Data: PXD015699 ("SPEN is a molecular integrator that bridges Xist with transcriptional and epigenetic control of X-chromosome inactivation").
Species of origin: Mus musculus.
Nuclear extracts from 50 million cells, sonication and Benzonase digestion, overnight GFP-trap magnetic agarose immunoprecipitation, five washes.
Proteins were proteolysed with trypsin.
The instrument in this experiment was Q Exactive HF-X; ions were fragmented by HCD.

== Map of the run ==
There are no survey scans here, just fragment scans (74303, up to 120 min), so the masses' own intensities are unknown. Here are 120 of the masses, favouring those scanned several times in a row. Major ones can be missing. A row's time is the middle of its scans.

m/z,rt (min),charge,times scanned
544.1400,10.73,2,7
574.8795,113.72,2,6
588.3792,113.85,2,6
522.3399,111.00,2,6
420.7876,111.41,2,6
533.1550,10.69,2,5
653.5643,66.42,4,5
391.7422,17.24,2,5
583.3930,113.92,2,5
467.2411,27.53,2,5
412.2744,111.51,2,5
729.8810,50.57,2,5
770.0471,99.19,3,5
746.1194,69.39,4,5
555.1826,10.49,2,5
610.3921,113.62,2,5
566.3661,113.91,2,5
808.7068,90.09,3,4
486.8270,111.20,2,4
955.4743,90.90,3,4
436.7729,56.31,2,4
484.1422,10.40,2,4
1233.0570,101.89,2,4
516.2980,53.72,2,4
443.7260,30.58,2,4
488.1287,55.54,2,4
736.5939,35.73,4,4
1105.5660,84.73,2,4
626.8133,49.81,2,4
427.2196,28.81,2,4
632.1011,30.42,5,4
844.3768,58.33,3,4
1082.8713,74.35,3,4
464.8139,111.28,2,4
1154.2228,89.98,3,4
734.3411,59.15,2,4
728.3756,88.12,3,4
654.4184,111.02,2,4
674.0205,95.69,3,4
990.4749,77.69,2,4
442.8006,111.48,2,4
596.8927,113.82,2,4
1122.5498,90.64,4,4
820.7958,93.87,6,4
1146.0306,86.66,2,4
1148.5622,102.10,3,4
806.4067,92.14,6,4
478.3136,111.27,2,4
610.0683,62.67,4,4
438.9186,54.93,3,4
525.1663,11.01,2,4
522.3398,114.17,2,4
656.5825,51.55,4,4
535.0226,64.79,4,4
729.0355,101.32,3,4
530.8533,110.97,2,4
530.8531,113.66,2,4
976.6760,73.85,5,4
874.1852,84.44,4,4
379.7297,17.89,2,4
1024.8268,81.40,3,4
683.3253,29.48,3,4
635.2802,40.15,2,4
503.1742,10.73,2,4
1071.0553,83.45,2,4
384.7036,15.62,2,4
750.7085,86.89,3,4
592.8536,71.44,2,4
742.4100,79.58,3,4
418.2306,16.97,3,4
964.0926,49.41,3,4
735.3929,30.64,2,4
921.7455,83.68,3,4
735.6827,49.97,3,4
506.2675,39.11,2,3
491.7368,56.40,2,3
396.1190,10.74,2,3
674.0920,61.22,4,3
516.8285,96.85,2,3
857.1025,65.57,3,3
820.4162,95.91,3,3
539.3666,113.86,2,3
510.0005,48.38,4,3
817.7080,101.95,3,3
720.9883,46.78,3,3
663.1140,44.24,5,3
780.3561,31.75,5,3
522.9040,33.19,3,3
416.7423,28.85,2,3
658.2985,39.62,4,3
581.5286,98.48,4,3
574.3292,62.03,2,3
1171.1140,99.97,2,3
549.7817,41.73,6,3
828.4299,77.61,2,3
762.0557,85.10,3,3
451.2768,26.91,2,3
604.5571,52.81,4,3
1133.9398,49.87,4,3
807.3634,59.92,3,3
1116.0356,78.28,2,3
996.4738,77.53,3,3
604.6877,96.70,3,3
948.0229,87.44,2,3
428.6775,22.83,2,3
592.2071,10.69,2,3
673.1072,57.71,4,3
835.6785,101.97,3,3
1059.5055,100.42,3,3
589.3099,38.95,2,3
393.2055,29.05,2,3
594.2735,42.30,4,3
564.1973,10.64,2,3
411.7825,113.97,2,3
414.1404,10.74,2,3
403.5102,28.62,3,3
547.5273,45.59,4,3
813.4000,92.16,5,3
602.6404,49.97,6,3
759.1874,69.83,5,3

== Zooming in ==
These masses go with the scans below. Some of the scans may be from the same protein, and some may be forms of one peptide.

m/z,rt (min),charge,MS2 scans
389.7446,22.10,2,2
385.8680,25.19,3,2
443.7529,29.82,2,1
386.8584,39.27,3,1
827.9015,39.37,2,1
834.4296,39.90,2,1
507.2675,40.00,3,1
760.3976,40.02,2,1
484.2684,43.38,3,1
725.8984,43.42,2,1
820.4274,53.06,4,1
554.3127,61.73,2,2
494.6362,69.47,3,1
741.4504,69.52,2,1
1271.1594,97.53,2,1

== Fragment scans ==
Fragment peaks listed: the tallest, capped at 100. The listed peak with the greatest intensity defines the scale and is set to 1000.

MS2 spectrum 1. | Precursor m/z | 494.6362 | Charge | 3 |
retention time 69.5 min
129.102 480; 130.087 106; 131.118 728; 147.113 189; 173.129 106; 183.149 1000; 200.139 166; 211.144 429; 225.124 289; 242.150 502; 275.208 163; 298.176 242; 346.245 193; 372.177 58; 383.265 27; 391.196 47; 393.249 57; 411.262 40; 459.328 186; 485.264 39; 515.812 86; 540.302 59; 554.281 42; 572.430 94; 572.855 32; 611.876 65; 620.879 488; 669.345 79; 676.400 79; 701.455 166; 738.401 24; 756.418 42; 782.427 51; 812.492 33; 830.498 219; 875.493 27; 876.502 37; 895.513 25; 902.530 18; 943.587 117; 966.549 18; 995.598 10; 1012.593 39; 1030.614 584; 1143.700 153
ID: IQPLSLEELLAKK (confidence 99%)
From: Probable ATP-dependent RNA helicase DDX23 (Ddx23, D3Z0M9)
Fragment annotation: 129.102 -> y1-H2O | 130.087 -> y1-NH3 | 147.113 -> y1 | 183.149 -> internal PL-CO | 200.139 -> internal AK | 211.144 -> internal PL | 225.124 -> b2-NH3 | 242.150 -> b2 | 275.208 -> y2 | 298.176 -> internal PLS | 346.245 -> y3 | 372.177 -> internal LEE | 411.262 -> internal PLSL | 459.328 -> y4 | 485.264 -> internal LEEL | 515.812 -> y9²⁺ | 540.302 -> internal PLSLE | 611.876 -> y11-H2O²⁺ | 620.879 -> y11²⁺ | 669.345 -> internal PLSLEE | 676.400 -> y12-NH3²⁺ | 701.455 -> y6 | 812.492 -> y7-H2O | 830.498 -> y7 | 943.587 -> y8 | 1030.614 -> y9 | 1143.700 -> y10

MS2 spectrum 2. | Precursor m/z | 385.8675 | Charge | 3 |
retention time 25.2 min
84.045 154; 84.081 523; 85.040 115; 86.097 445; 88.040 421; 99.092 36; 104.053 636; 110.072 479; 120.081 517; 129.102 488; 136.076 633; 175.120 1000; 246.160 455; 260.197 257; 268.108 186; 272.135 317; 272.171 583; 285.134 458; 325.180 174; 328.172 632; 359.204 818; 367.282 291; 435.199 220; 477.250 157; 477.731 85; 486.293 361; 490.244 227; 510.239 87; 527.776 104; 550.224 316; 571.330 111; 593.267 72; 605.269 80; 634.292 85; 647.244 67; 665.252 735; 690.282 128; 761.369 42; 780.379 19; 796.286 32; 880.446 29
ID: unassigned
Some peaks fit a peptide that may have been co-isolated: RDYDDMSPR, 3+, precursor 385.50. Ions: 175.120 -> y1 | 272.135 -> b2 | 272.171 -> y2 | 359.204 -> y3 | 435.199 -> b3 | 490.244 -> y4 | 550.224 -> b4 | 605.269 -> y5 | 665.252 -> b5

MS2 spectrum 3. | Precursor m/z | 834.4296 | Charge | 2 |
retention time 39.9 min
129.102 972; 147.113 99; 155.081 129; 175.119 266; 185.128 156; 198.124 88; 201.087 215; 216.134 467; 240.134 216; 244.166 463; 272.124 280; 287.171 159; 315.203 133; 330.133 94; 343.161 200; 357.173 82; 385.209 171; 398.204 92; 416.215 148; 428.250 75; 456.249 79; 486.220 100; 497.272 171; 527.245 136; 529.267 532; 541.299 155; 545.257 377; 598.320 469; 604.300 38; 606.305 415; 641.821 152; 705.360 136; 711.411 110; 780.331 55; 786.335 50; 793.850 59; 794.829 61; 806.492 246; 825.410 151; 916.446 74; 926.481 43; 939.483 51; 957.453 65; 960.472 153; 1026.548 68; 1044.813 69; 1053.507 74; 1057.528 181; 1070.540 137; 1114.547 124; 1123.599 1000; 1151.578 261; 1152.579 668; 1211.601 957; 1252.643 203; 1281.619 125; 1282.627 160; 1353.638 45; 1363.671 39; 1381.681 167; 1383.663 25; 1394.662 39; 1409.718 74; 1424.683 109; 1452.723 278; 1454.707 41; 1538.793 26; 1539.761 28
ID: SKAEEPSDLIGPEAPK (confidence 99%)
From: NF-kappa-B-activating protein (Nkap, Q9D0F4)
Fragment annotation: 129.102 -> y1-H2O | 147.113 -> y1 | 155.081 -> internal GP | 198.124 -> b2-H2O | 201.087 -> internal AE | 216.134 -> b2 | 244.166 -> y2 | 287.171 -> b3 | 315.203 -> y3 | 330.133 -> internal AEE | 398.204 -> b4-H2O | 416.215 -> b4 | 527.245 -> b5-H2O | 541.299 -> y5 | 545.257 -> b5 | 598.320 -> y6 | 604.300 -> b12-NH3²⁺ | 711.411 -> y7 | 957.453 -> b9 | 1026.548 -> y10 | 1053.507 -> b10-NH3 | 1070.540 -> b10 | 1123.599 -> y11 | 1252.643 -> y12 | 1363.671 -> y13-H2O | 1381.681 -> y13 | 1424.683 -> b14 | 1452.723 -> y14

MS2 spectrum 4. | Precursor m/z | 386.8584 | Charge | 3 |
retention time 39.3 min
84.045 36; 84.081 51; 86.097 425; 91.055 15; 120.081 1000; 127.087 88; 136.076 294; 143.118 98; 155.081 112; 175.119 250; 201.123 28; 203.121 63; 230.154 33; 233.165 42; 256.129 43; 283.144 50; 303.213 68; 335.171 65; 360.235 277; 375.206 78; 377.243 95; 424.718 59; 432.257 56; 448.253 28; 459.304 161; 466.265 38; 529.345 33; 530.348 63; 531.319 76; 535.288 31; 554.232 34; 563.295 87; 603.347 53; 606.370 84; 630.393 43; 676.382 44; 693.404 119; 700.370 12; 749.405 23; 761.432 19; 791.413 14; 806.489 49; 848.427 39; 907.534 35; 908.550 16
ID: FYGDLMEKR (confidence 99%)
From: Probable ATP-dependent RNA helicase DDX23 (Ddx23, D3Z0M9)
Fragment annotation: 84.045 -> imm E-H2O | 84.081 -> imm K-NH3 | 86.097 -> imm L/I | 120.081 -> imm F | 136.076 -> imm Y | 175.119 -> y1 | 283.144 -> a2 | 303.213 -> y2 | 424.718 -> y7²⁺ | 432.257 -> y3 | 563.295 -> y4 | 676.382 -> y5 | 791.413 -> y6 | 848.427 -> y7

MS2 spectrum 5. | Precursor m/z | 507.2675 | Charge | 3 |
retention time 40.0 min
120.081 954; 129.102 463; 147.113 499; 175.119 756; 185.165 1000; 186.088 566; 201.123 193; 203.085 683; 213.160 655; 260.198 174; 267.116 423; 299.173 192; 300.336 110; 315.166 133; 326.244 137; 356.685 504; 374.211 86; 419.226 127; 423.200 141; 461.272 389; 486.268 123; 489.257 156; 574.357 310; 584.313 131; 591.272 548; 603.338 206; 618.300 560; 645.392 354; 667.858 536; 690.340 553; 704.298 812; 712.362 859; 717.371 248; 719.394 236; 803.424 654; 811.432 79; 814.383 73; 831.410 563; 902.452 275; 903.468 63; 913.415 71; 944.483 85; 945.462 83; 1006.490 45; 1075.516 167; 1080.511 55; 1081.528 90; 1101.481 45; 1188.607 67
ID: GQEQREFALSNLK (confidence 99%)
From: Probable ATP-dependent RNA helicase DDX23 (Ddx23, D3Z0M9)
Fragment annotation: 120.081 -> imm F | 129.102 -> y1-H2O | 147.113 -> y1 | 186.088 -> b2 | 260.198 -> y2 | 315.166 -> internal LSN | 461.272 -> y4 | 574.357 -> y5 | 603.338 -> y10²⁺ | 645.392 -> y6 | 667.858 -> y11²⁺

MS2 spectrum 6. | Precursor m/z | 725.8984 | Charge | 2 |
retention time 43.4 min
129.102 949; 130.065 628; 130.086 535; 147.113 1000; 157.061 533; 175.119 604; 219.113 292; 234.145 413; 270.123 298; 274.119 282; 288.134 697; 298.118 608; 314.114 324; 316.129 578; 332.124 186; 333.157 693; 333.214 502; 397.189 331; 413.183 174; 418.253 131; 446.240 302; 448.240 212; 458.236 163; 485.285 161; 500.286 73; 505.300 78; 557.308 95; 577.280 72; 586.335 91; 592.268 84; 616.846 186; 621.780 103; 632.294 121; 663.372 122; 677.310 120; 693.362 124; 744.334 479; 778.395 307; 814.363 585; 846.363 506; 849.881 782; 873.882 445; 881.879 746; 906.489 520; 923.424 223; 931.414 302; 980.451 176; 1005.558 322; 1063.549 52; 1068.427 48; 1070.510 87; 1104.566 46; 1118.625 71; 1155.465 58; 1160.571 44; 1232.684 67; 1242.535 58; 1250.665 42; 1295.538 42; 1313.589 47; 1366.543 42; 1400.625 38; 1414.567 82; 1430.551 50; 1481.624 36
ID: AFNLVKDSATGLSK (confidence 99%)
From: Splicing factor U2AF 65 kDa subunit (U2af2, P26369)
Fragment annotation: 129.102 -> y1-H2O | 130.086 -> y1-NH3 | 147.113 -> y1 | 219.113 -> b2 | 234.145 -> y2 | 316.129 -> b3-NH3 | 333.157 -> b3 | 446.240 -> b4 | 505.300 -> y5 | 616.846 -> y12²⁺ | 663.372 -> y7 | 778.395 -> y8 | 906.489 -> y9 | 1005.558 -> y10 | 1104.566 -> b11 | 1232.684 -> y12

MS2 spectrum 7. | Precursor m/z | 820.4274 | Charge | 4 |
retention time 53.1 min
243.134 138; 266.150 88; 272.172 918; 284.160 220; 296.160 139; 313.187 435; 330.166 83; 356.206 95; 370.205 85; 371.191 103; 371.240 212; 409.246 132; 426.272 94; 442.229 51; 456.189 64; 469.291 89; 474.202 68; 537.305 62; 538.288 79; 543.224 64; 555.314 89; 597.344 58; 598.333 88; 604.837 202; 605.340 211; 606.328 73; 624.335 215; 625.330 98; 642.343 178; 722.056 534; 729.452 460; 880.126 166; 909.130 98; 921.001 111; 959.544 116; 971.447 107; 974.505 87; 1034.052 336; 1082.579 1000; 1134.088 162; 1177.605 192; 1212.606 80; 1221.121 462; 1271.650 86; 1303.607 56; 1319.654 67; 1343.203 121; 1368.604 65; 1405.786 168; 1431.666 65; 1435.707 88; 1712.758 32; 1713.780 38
ID: QAILESPVSSCPPELANHPDAQHKPGTILTK (confidence 90%)
From: Probable ATP-dependent RNA helicase DDX23 (Ddx23, D3Z0M9)
Fragment annotation: 243.134 -> internal LE | 266.150 -> internal SPV-H2O | 284.160 -> internal SPV | 296.160 -> b3-NH3 | 313.187 -> b3 | 330.166 -> internal LES | 371.191 -> internal SPVS | 409.246 -> b4-NH3 | 426.272 -> b4 | 474.202 -> internal PVSSC | 537.305 -> b5-H2O | 538.288 -> b5-NH3 | 555.314 -> b5 | 597.344 -> y11²⁺ | 624.335 -> b6-H2O | 625.330 -> b6-NH3 | 642.343 -> b6 | 722.056 -> y20³⁺ | 729.452 -> y7 | 921.001 -> y17²⁺ | 1034.052 -> y19²⁺ | 1082.579 -> y20²⁺ | 1134.088 -> y21²⁺ | 1177.605 -> y22²⁺ | 1212.606 -> b12 | 1221.121 -> y23²⁺ | 1405.786 -> y13

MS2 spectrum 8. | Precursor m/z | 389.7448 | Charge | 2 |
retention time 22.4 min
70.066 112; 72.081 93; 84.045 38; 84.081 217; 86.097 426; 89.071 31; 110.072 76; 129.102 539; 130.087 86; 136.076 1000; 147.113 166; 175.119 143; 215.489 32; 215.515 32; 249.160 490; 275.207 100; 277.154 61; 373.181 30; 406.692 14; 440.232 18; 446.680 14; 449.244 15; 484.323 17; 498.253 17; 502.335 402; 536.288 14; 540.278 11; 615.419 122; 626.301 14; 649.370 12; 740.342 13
ID: YLGGIKK (confidence 95%)
From: Probable ATP-dependent RNA helicase DDX23 (Ddx23, D3Z0M9)
Fragment annotation: 84.081 -> imm K-NH3 | 86.097 -> imm L/I | 129.102 -> y1-H2O | 130.087 -> y1-NH3 | 136.076 -> imm Y | 147.113 -> y1 | 249.160 -> a2 | 275.207 -> y2 | 277.154 -> b2 | 502.335 -> y5 | 615.419 -> y6

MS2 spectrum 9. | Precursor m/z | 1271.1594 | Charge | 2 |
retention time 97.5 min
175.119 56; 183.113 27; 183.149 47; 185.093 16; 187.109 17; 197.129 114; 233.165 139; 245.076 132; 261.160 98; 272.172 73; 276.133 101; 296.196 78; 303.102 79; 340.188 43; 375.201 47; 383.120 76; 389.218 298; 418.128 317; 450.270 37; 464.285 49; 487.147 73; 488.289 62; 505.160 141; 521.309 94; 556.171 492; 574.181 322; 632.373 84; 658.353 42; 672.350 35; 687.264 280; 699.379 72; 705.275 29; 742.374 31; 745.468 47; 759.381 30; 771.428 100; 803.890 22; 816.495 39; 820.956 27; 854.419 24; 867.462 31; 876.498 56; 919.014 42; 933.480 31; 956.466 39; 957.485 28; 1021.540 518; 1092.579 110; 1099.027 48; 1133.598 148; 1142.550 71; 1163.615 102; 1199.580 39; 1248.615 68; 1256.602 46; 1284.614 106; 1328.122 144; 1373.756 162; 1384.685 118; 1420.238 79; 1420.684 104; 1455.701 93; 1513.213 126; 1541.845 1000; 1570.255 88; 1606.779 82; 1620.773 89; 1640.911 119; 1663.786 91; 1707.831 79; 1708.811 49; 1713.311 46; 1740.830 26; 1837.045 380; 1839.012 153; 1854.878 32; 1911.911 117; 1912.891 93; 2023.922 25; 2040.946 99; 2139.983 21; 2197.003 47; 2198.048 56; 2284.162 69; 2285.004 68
ID: [+42.0106]-MEDSSLPVVPAPIAAPGPAPSATAPR (confidence 99%)
From: Flt3-interacting zinc finger protein 1 (Fiz1, Q9WTJ4)
Fragment annotation: 175.119 -> y1 | 185.093 -> internal PS | 197.129 -> internal PV | 245.076 -> internal ED | 272.172 -> y2 | 296.196 -> internal PVV | 303.102 -> b2 | 418.128 -> b3 | 450.270 -> internal PAPIA | 464.285 -> internal PVVPA | 487.147 -> b4-H2O | 505.160 -> b4 | 521.309 -> internal PAPIAA | 574.181 -> b5-H2O | 687.264 -> b6-H2O | 699.379 -> y7 | 705.275 -> b6 | 771.428 -> y17²⁺ | 820.956 -> y18²⁺ | 867.462 -> y9 | 919.014 -> y20²⁺ | 1021.540 -> y11 | 1092.579 -> y12 | 1163.615 -> y13 | 1373.756 -> y15 | 1541.845 -> y17 | 1640.911 -> y18 | 1837.045 -> y20
Probably mixed in: LFQVSTLDAALSGNLSGVEGFTTQEDQEMLSRIEK, 3+, precursor 1271.97. Ions: 261.160 -> b2 | 389.218 -> b3 | 488.289 -> b4 | 632.373 -> y5 | 876.498 -> y7 | 1133.598 -> y9 | 1606.779 -> y13 | 1707.831 -> y14 | 1854.878 -> y15 | 1911.911 -> y16 | 2040.946 -> y17

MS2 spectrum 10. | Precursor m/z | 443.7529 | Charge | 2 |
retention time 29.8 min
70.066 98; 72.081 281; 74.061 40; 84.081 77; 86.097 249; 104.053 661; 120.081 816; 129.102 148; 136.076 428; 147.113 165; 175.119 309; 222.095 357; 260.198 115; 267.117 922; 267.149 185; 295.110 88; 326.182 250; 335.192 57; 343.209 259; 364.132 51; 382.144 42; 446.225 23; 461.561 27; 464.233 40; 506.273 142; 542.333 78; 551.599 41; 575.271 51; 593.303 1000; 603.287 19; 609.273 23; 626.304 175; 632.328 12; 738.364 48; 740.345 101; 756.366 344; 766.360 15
ID: no reliable match

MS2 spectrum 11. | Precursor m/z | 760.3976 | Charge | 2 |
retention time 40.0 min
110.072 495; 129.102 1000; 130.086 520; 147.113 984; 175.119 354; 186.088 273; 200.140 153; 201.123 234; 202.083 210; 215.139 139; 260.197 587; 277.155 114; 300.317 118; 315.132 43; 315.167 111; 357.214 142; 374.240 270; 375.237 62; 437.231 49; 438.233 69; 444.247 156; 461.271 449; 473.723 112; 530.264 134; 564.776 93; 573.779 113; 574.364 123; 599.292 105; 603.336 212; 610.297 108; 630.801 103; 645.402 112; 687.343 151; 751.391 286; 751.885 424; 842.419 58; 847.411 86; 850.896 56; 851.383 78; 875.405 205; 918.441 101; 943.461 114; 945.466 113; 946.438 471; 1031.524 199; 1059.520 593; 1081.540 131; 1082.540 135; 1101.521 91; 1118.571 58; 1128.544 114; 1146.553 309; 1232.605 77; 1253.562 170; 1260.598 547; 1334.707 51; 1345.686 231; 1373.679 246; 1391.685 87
The same neutral mass as scan 5, at another charge and at about the same time. Shared peaks include that scan's b2, y1, y2, y4 and y10²⁺.
ID: GQEQREFALSNLK (confidence 99%)
From: Probable ATP-dependent RNA helicase DDX23 (Ddx23, D3Z0M9)
Fragment annotation: 129.102 -> y1-H2O | 130.086 -> y1-NH3 | 147.113 -> y1 | 186.088 -> b2 | 201.123 -> internal LS | 202.083 -> internal SN | 260.197 -> y2 | 315.132 -> b3 | 315.167 -> internal LSN | 357.214 -> y3-NH3 | 374.240 -> y3 | 444.247 -> y4-NH3 | 461.271 -> y4 | 473.723 -> b8²⁺ | 530.264 -> b9²⁺ | 564.776 -> b10-H2O²⁺ | 573.779 -> b10²⁺ | 599.292 -> b5 | 603.336 -> y10²⁺ | 630.801 -> b11²⁺ | 687.343 -> b12²⁺ | 751.391 -> prec-H2O²⁺ | 751.885 -> prec-NH3²⁺ | 847.411 -> a7 | 875.405 -> b7 | 918.441 -> a8 | 946.438 -> b8 | 1031.524 -> a9 | 1059.520 -> b9 | 1128.544 -> b10-H2O | 1146.553 -> b10 | 1232.605 -> a11 | 1260.598 -> b11 | 1334.707 -> y11 | 1345.686 -> a12 | 1373.679 -> b12

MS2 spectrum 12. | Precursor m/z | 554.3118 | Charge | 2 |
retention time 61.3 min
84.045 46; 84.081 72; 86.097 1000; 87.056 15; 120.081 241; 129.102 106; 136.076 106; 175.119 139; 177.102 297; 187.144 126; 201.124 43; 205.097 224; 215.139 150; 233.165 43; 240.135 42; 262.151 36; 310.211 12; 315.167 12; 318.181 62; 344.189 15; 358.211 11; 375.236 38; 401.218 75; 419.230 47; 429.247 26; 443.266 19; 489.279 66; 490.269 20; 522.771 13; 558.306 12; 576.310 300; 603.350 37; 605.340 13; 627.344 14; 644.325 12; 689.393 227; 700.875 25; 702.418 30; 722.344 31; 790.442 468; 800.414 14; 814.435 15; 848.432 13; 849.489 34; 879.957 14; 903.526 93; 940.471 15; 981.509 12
ID: GFITLSNLSR (confidence 99%)
From: Flt3-interacting zinc finger protein 1 (Fiz1, Q9WTJ4)
Fragment annotation: 86.097 -> imm L/I | 87.056 -> imm N | 120.081 -> imm F | 175.119 -> y1 | 177.102 -> a2 | 187.144 -> internal IT-CO | 201.124 -> internal LS | 205.097 -> b2 | 215.139 -> internal IT | 262.151 -> y2 | 315.167 -> internal LSN | 318.181 -> b3 | 358.211 -> y3-NH3 | 375.236 -> y3 | 401.218 -> b4-H2O | 419.230 -> b4 | 443.266 -> y8-H2O²⁺ | 489.279 -> y4 | 576.310 -> y5 | 689.393 -> y6 | 790.442 -> y7 | 903.526 -> y8

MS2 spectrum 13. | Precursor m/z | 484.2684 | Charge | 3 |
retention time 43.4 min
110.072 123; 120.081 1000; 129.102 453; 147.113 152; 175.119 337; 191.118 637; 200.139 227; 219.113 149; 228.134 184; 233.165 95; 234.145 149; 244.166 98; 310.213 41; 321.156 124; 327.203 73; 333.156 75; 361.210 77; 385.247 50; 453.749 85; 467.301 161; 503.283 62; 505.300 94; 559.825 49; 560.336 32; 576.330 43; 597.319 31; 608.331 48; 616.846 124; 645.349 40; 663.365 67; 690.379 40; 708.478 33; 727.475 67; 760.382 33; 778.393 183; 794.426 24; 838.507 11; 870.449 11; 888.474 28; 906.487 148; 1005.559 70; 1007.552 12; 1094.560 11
Same neutral mass as scan 6, at another charge and at about the same time. The peaks in common include scan 6's y1, y2, y5, y7, y8, y9, y10 and y12²⁺.
ID: AFNLVKDSATGLSK (confidence 99%)
From: Splicing factor U2AF 65 kDa subunit (U2af2, P26369)
Fragment annotation: 120.081 -> imm F | 129.102 -> y1-H2O | 147.113 -> y1 | 191.118 -> a2 | 200.139 -> internal NL-CO | 219.113 -> b2 | 228.134 -> internal NL | 234.145 -> y2 | 327.203 -> internal NLV | 333.156 -> b3 | 453.749 -> y9²⁺ | 503.283 -> y10²⁺ | 505.300 -> y5 | 559.825 -> y11²⁺ | 576.330 -> y6 | 608.331 -> y12-NH3²⁺ | 616.846 -> y12²⁺ | 663.365 -> y7 | 690.379 -> y13²⁺ | 760.382 -> y8-H2O | 778.393 -> y8 | 888.474 -> y9-H2O | 906.487 -> y9 | 1005.559 -> y10

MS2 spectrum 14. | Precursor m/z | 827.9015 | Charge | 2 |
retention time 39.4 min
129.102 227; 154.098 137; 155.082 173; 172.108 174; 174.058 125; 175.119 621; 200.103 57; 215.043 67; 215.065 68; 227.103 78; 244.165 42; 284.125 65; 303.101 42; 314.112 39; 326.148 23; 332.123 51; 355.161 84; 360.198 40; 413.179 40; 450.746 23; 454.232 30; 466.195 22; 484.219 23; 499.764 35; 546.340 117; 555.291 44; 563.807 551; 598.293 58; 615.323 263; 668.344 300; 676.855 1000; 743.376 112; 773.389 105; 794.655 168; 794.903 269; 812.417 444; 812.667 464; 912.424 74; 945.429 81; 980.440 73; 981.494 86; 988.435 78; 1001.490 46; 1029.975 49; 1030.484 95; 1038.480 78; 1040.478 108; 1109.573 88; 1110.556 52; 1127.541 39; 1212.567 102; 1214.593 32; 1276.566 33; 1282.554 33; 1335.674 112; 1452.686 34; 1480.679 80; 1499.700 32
ID: [+42.0106]-MEPEGAVRQPGTGQR (confidence 99%)
From: Protein kinase N3 (Pkn3, A2BE96)
Fragment annotation: 155.082 -> internal PG | 174.058 -> b1 | 175.119 -> y1 | 227.103 -> internal EP | 284.125 -> internal PEG | 303.101 -> b2 | 355.161 -> internal PEGA | 360.198 -> y3 | 454.232 -> internal PEGAV | 555.291 -> y11-NH3²⁺ | 563.807 -> y11²⁺ | 598.293 -> y6-NH3 | 615.323 -> y6 | 668.344 -> y13-NH3²⁺ | 676.855 -> y13²⁺ | 743.376 -> y7 | 912.424 -> b8 | 1040.478 -> b9 | 1109.573 -> y11-NH3 | 1335.674 -> y13-NH3 | 1452.686 -> a14 | 1480.679 -> b14

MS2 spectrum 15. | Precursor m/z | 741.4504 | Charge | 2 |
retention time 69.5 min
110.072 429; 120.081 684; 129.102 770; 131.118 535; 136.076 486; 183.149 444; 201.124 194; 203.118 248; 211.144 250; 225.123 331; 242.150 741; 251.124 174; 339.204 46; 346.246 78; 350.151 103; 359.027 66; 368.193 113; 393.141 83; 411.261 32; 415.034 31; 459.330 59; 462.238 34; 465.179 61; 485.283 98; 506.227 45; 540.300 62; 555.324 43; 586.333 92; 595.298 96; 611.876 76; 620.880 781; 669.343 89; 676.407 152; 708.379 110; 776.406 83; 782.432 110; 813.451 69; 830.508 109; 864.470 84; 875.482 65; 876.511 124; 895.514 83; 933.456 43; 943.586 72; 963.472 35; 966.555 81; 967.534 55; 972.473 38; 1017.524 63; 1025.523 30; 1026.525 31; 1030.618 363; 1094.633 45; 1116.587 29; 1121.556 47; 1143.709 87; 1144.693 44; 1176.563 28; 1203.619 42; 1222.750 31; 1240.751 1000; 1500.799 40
The same neutral mass as scan 1, in a different charge state and at about the same time. The peaks in common include scan 1's b2, y3, y4, y7, y8, y9, y10 and y11²⁺.
ID: IQPLSLEELLAKK (confidence 99%)
From: Probable ATP-dependent RNA helicase DDX23 (Ddx23, D3Z0M9)
Fragment annotation: 129.102 -> y1-H2O | 225.123 -> b2-NH3 | 242.150 -> b2 | 339.204 -> b3 | 346.246 -> y3 | 411.261 -> internal PLSL | 459.330 -> y4 | 611.876 -> y11-H2O²⁺ | 620.880 -> y11²⁺ | 669.343 -> internal PLSLEE | 830.508 -> y7 | 943.586 -> y8 | 1030.618 -> y9 | 1143.709 -> y10 | 1222.750 -> y11-H2O | 1240.751 -> y11

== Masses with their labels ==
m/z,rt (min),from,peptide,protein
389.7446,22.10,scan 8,YLGGIKK,Ddx23
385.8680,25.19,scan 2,unassigned,-
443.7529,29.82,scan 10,unassigned,-
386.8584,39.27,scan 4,FYGDLMEKR,Ddx23
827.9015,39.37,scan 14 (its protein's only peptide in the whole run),[+42.0106]-MEPEGAVRQPGTGQR,Pkn3 (rests on one peptide)
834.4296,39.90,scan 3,SKAEEPSDLIGPEAPK,Nkap
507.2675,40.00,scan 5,GQEQREFALSNLK,Ddx23
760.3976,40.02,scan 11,GQEQREFALSNLK,Ddx23
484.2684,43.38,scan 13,AFNLVKDSATGLSK,U2af2
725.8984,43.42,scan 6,AFNLVKDSATGLSK,U2af2
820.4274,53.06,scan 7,QAILESPVSSCPPELANHPDAQHKPGTILTK,Ddx23
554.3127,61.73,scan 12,GFITLSNLSR,Fiz1
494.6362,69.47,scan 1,IQPLSLEELLAKK,Ddx23
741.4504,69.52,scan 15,IQPLSLEELLAKK,Ddx23
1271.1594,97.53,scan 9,[+42.0106]-MEDSSLPVVPAPIAAPGPAPSATAPR,Fiz1

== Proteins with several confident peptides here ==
- Scans 1, 4, 5, 7, 8, 11 and 15: 5 peptides of Probable ATP-dependent RNA helicase DDX23 (Ddx23, D3Z0M9). These scans cover residues 138-150, 253-259, 318-326, 698-710 and 780-810 of its 819 residues.
- Scans 9 and 12: 2 peptides of Flt3-interacting zinc finger protein 1 (Fiz1, Q9WTJ4). These scans cover residues 1-26 and 482-491 of its 500 residues.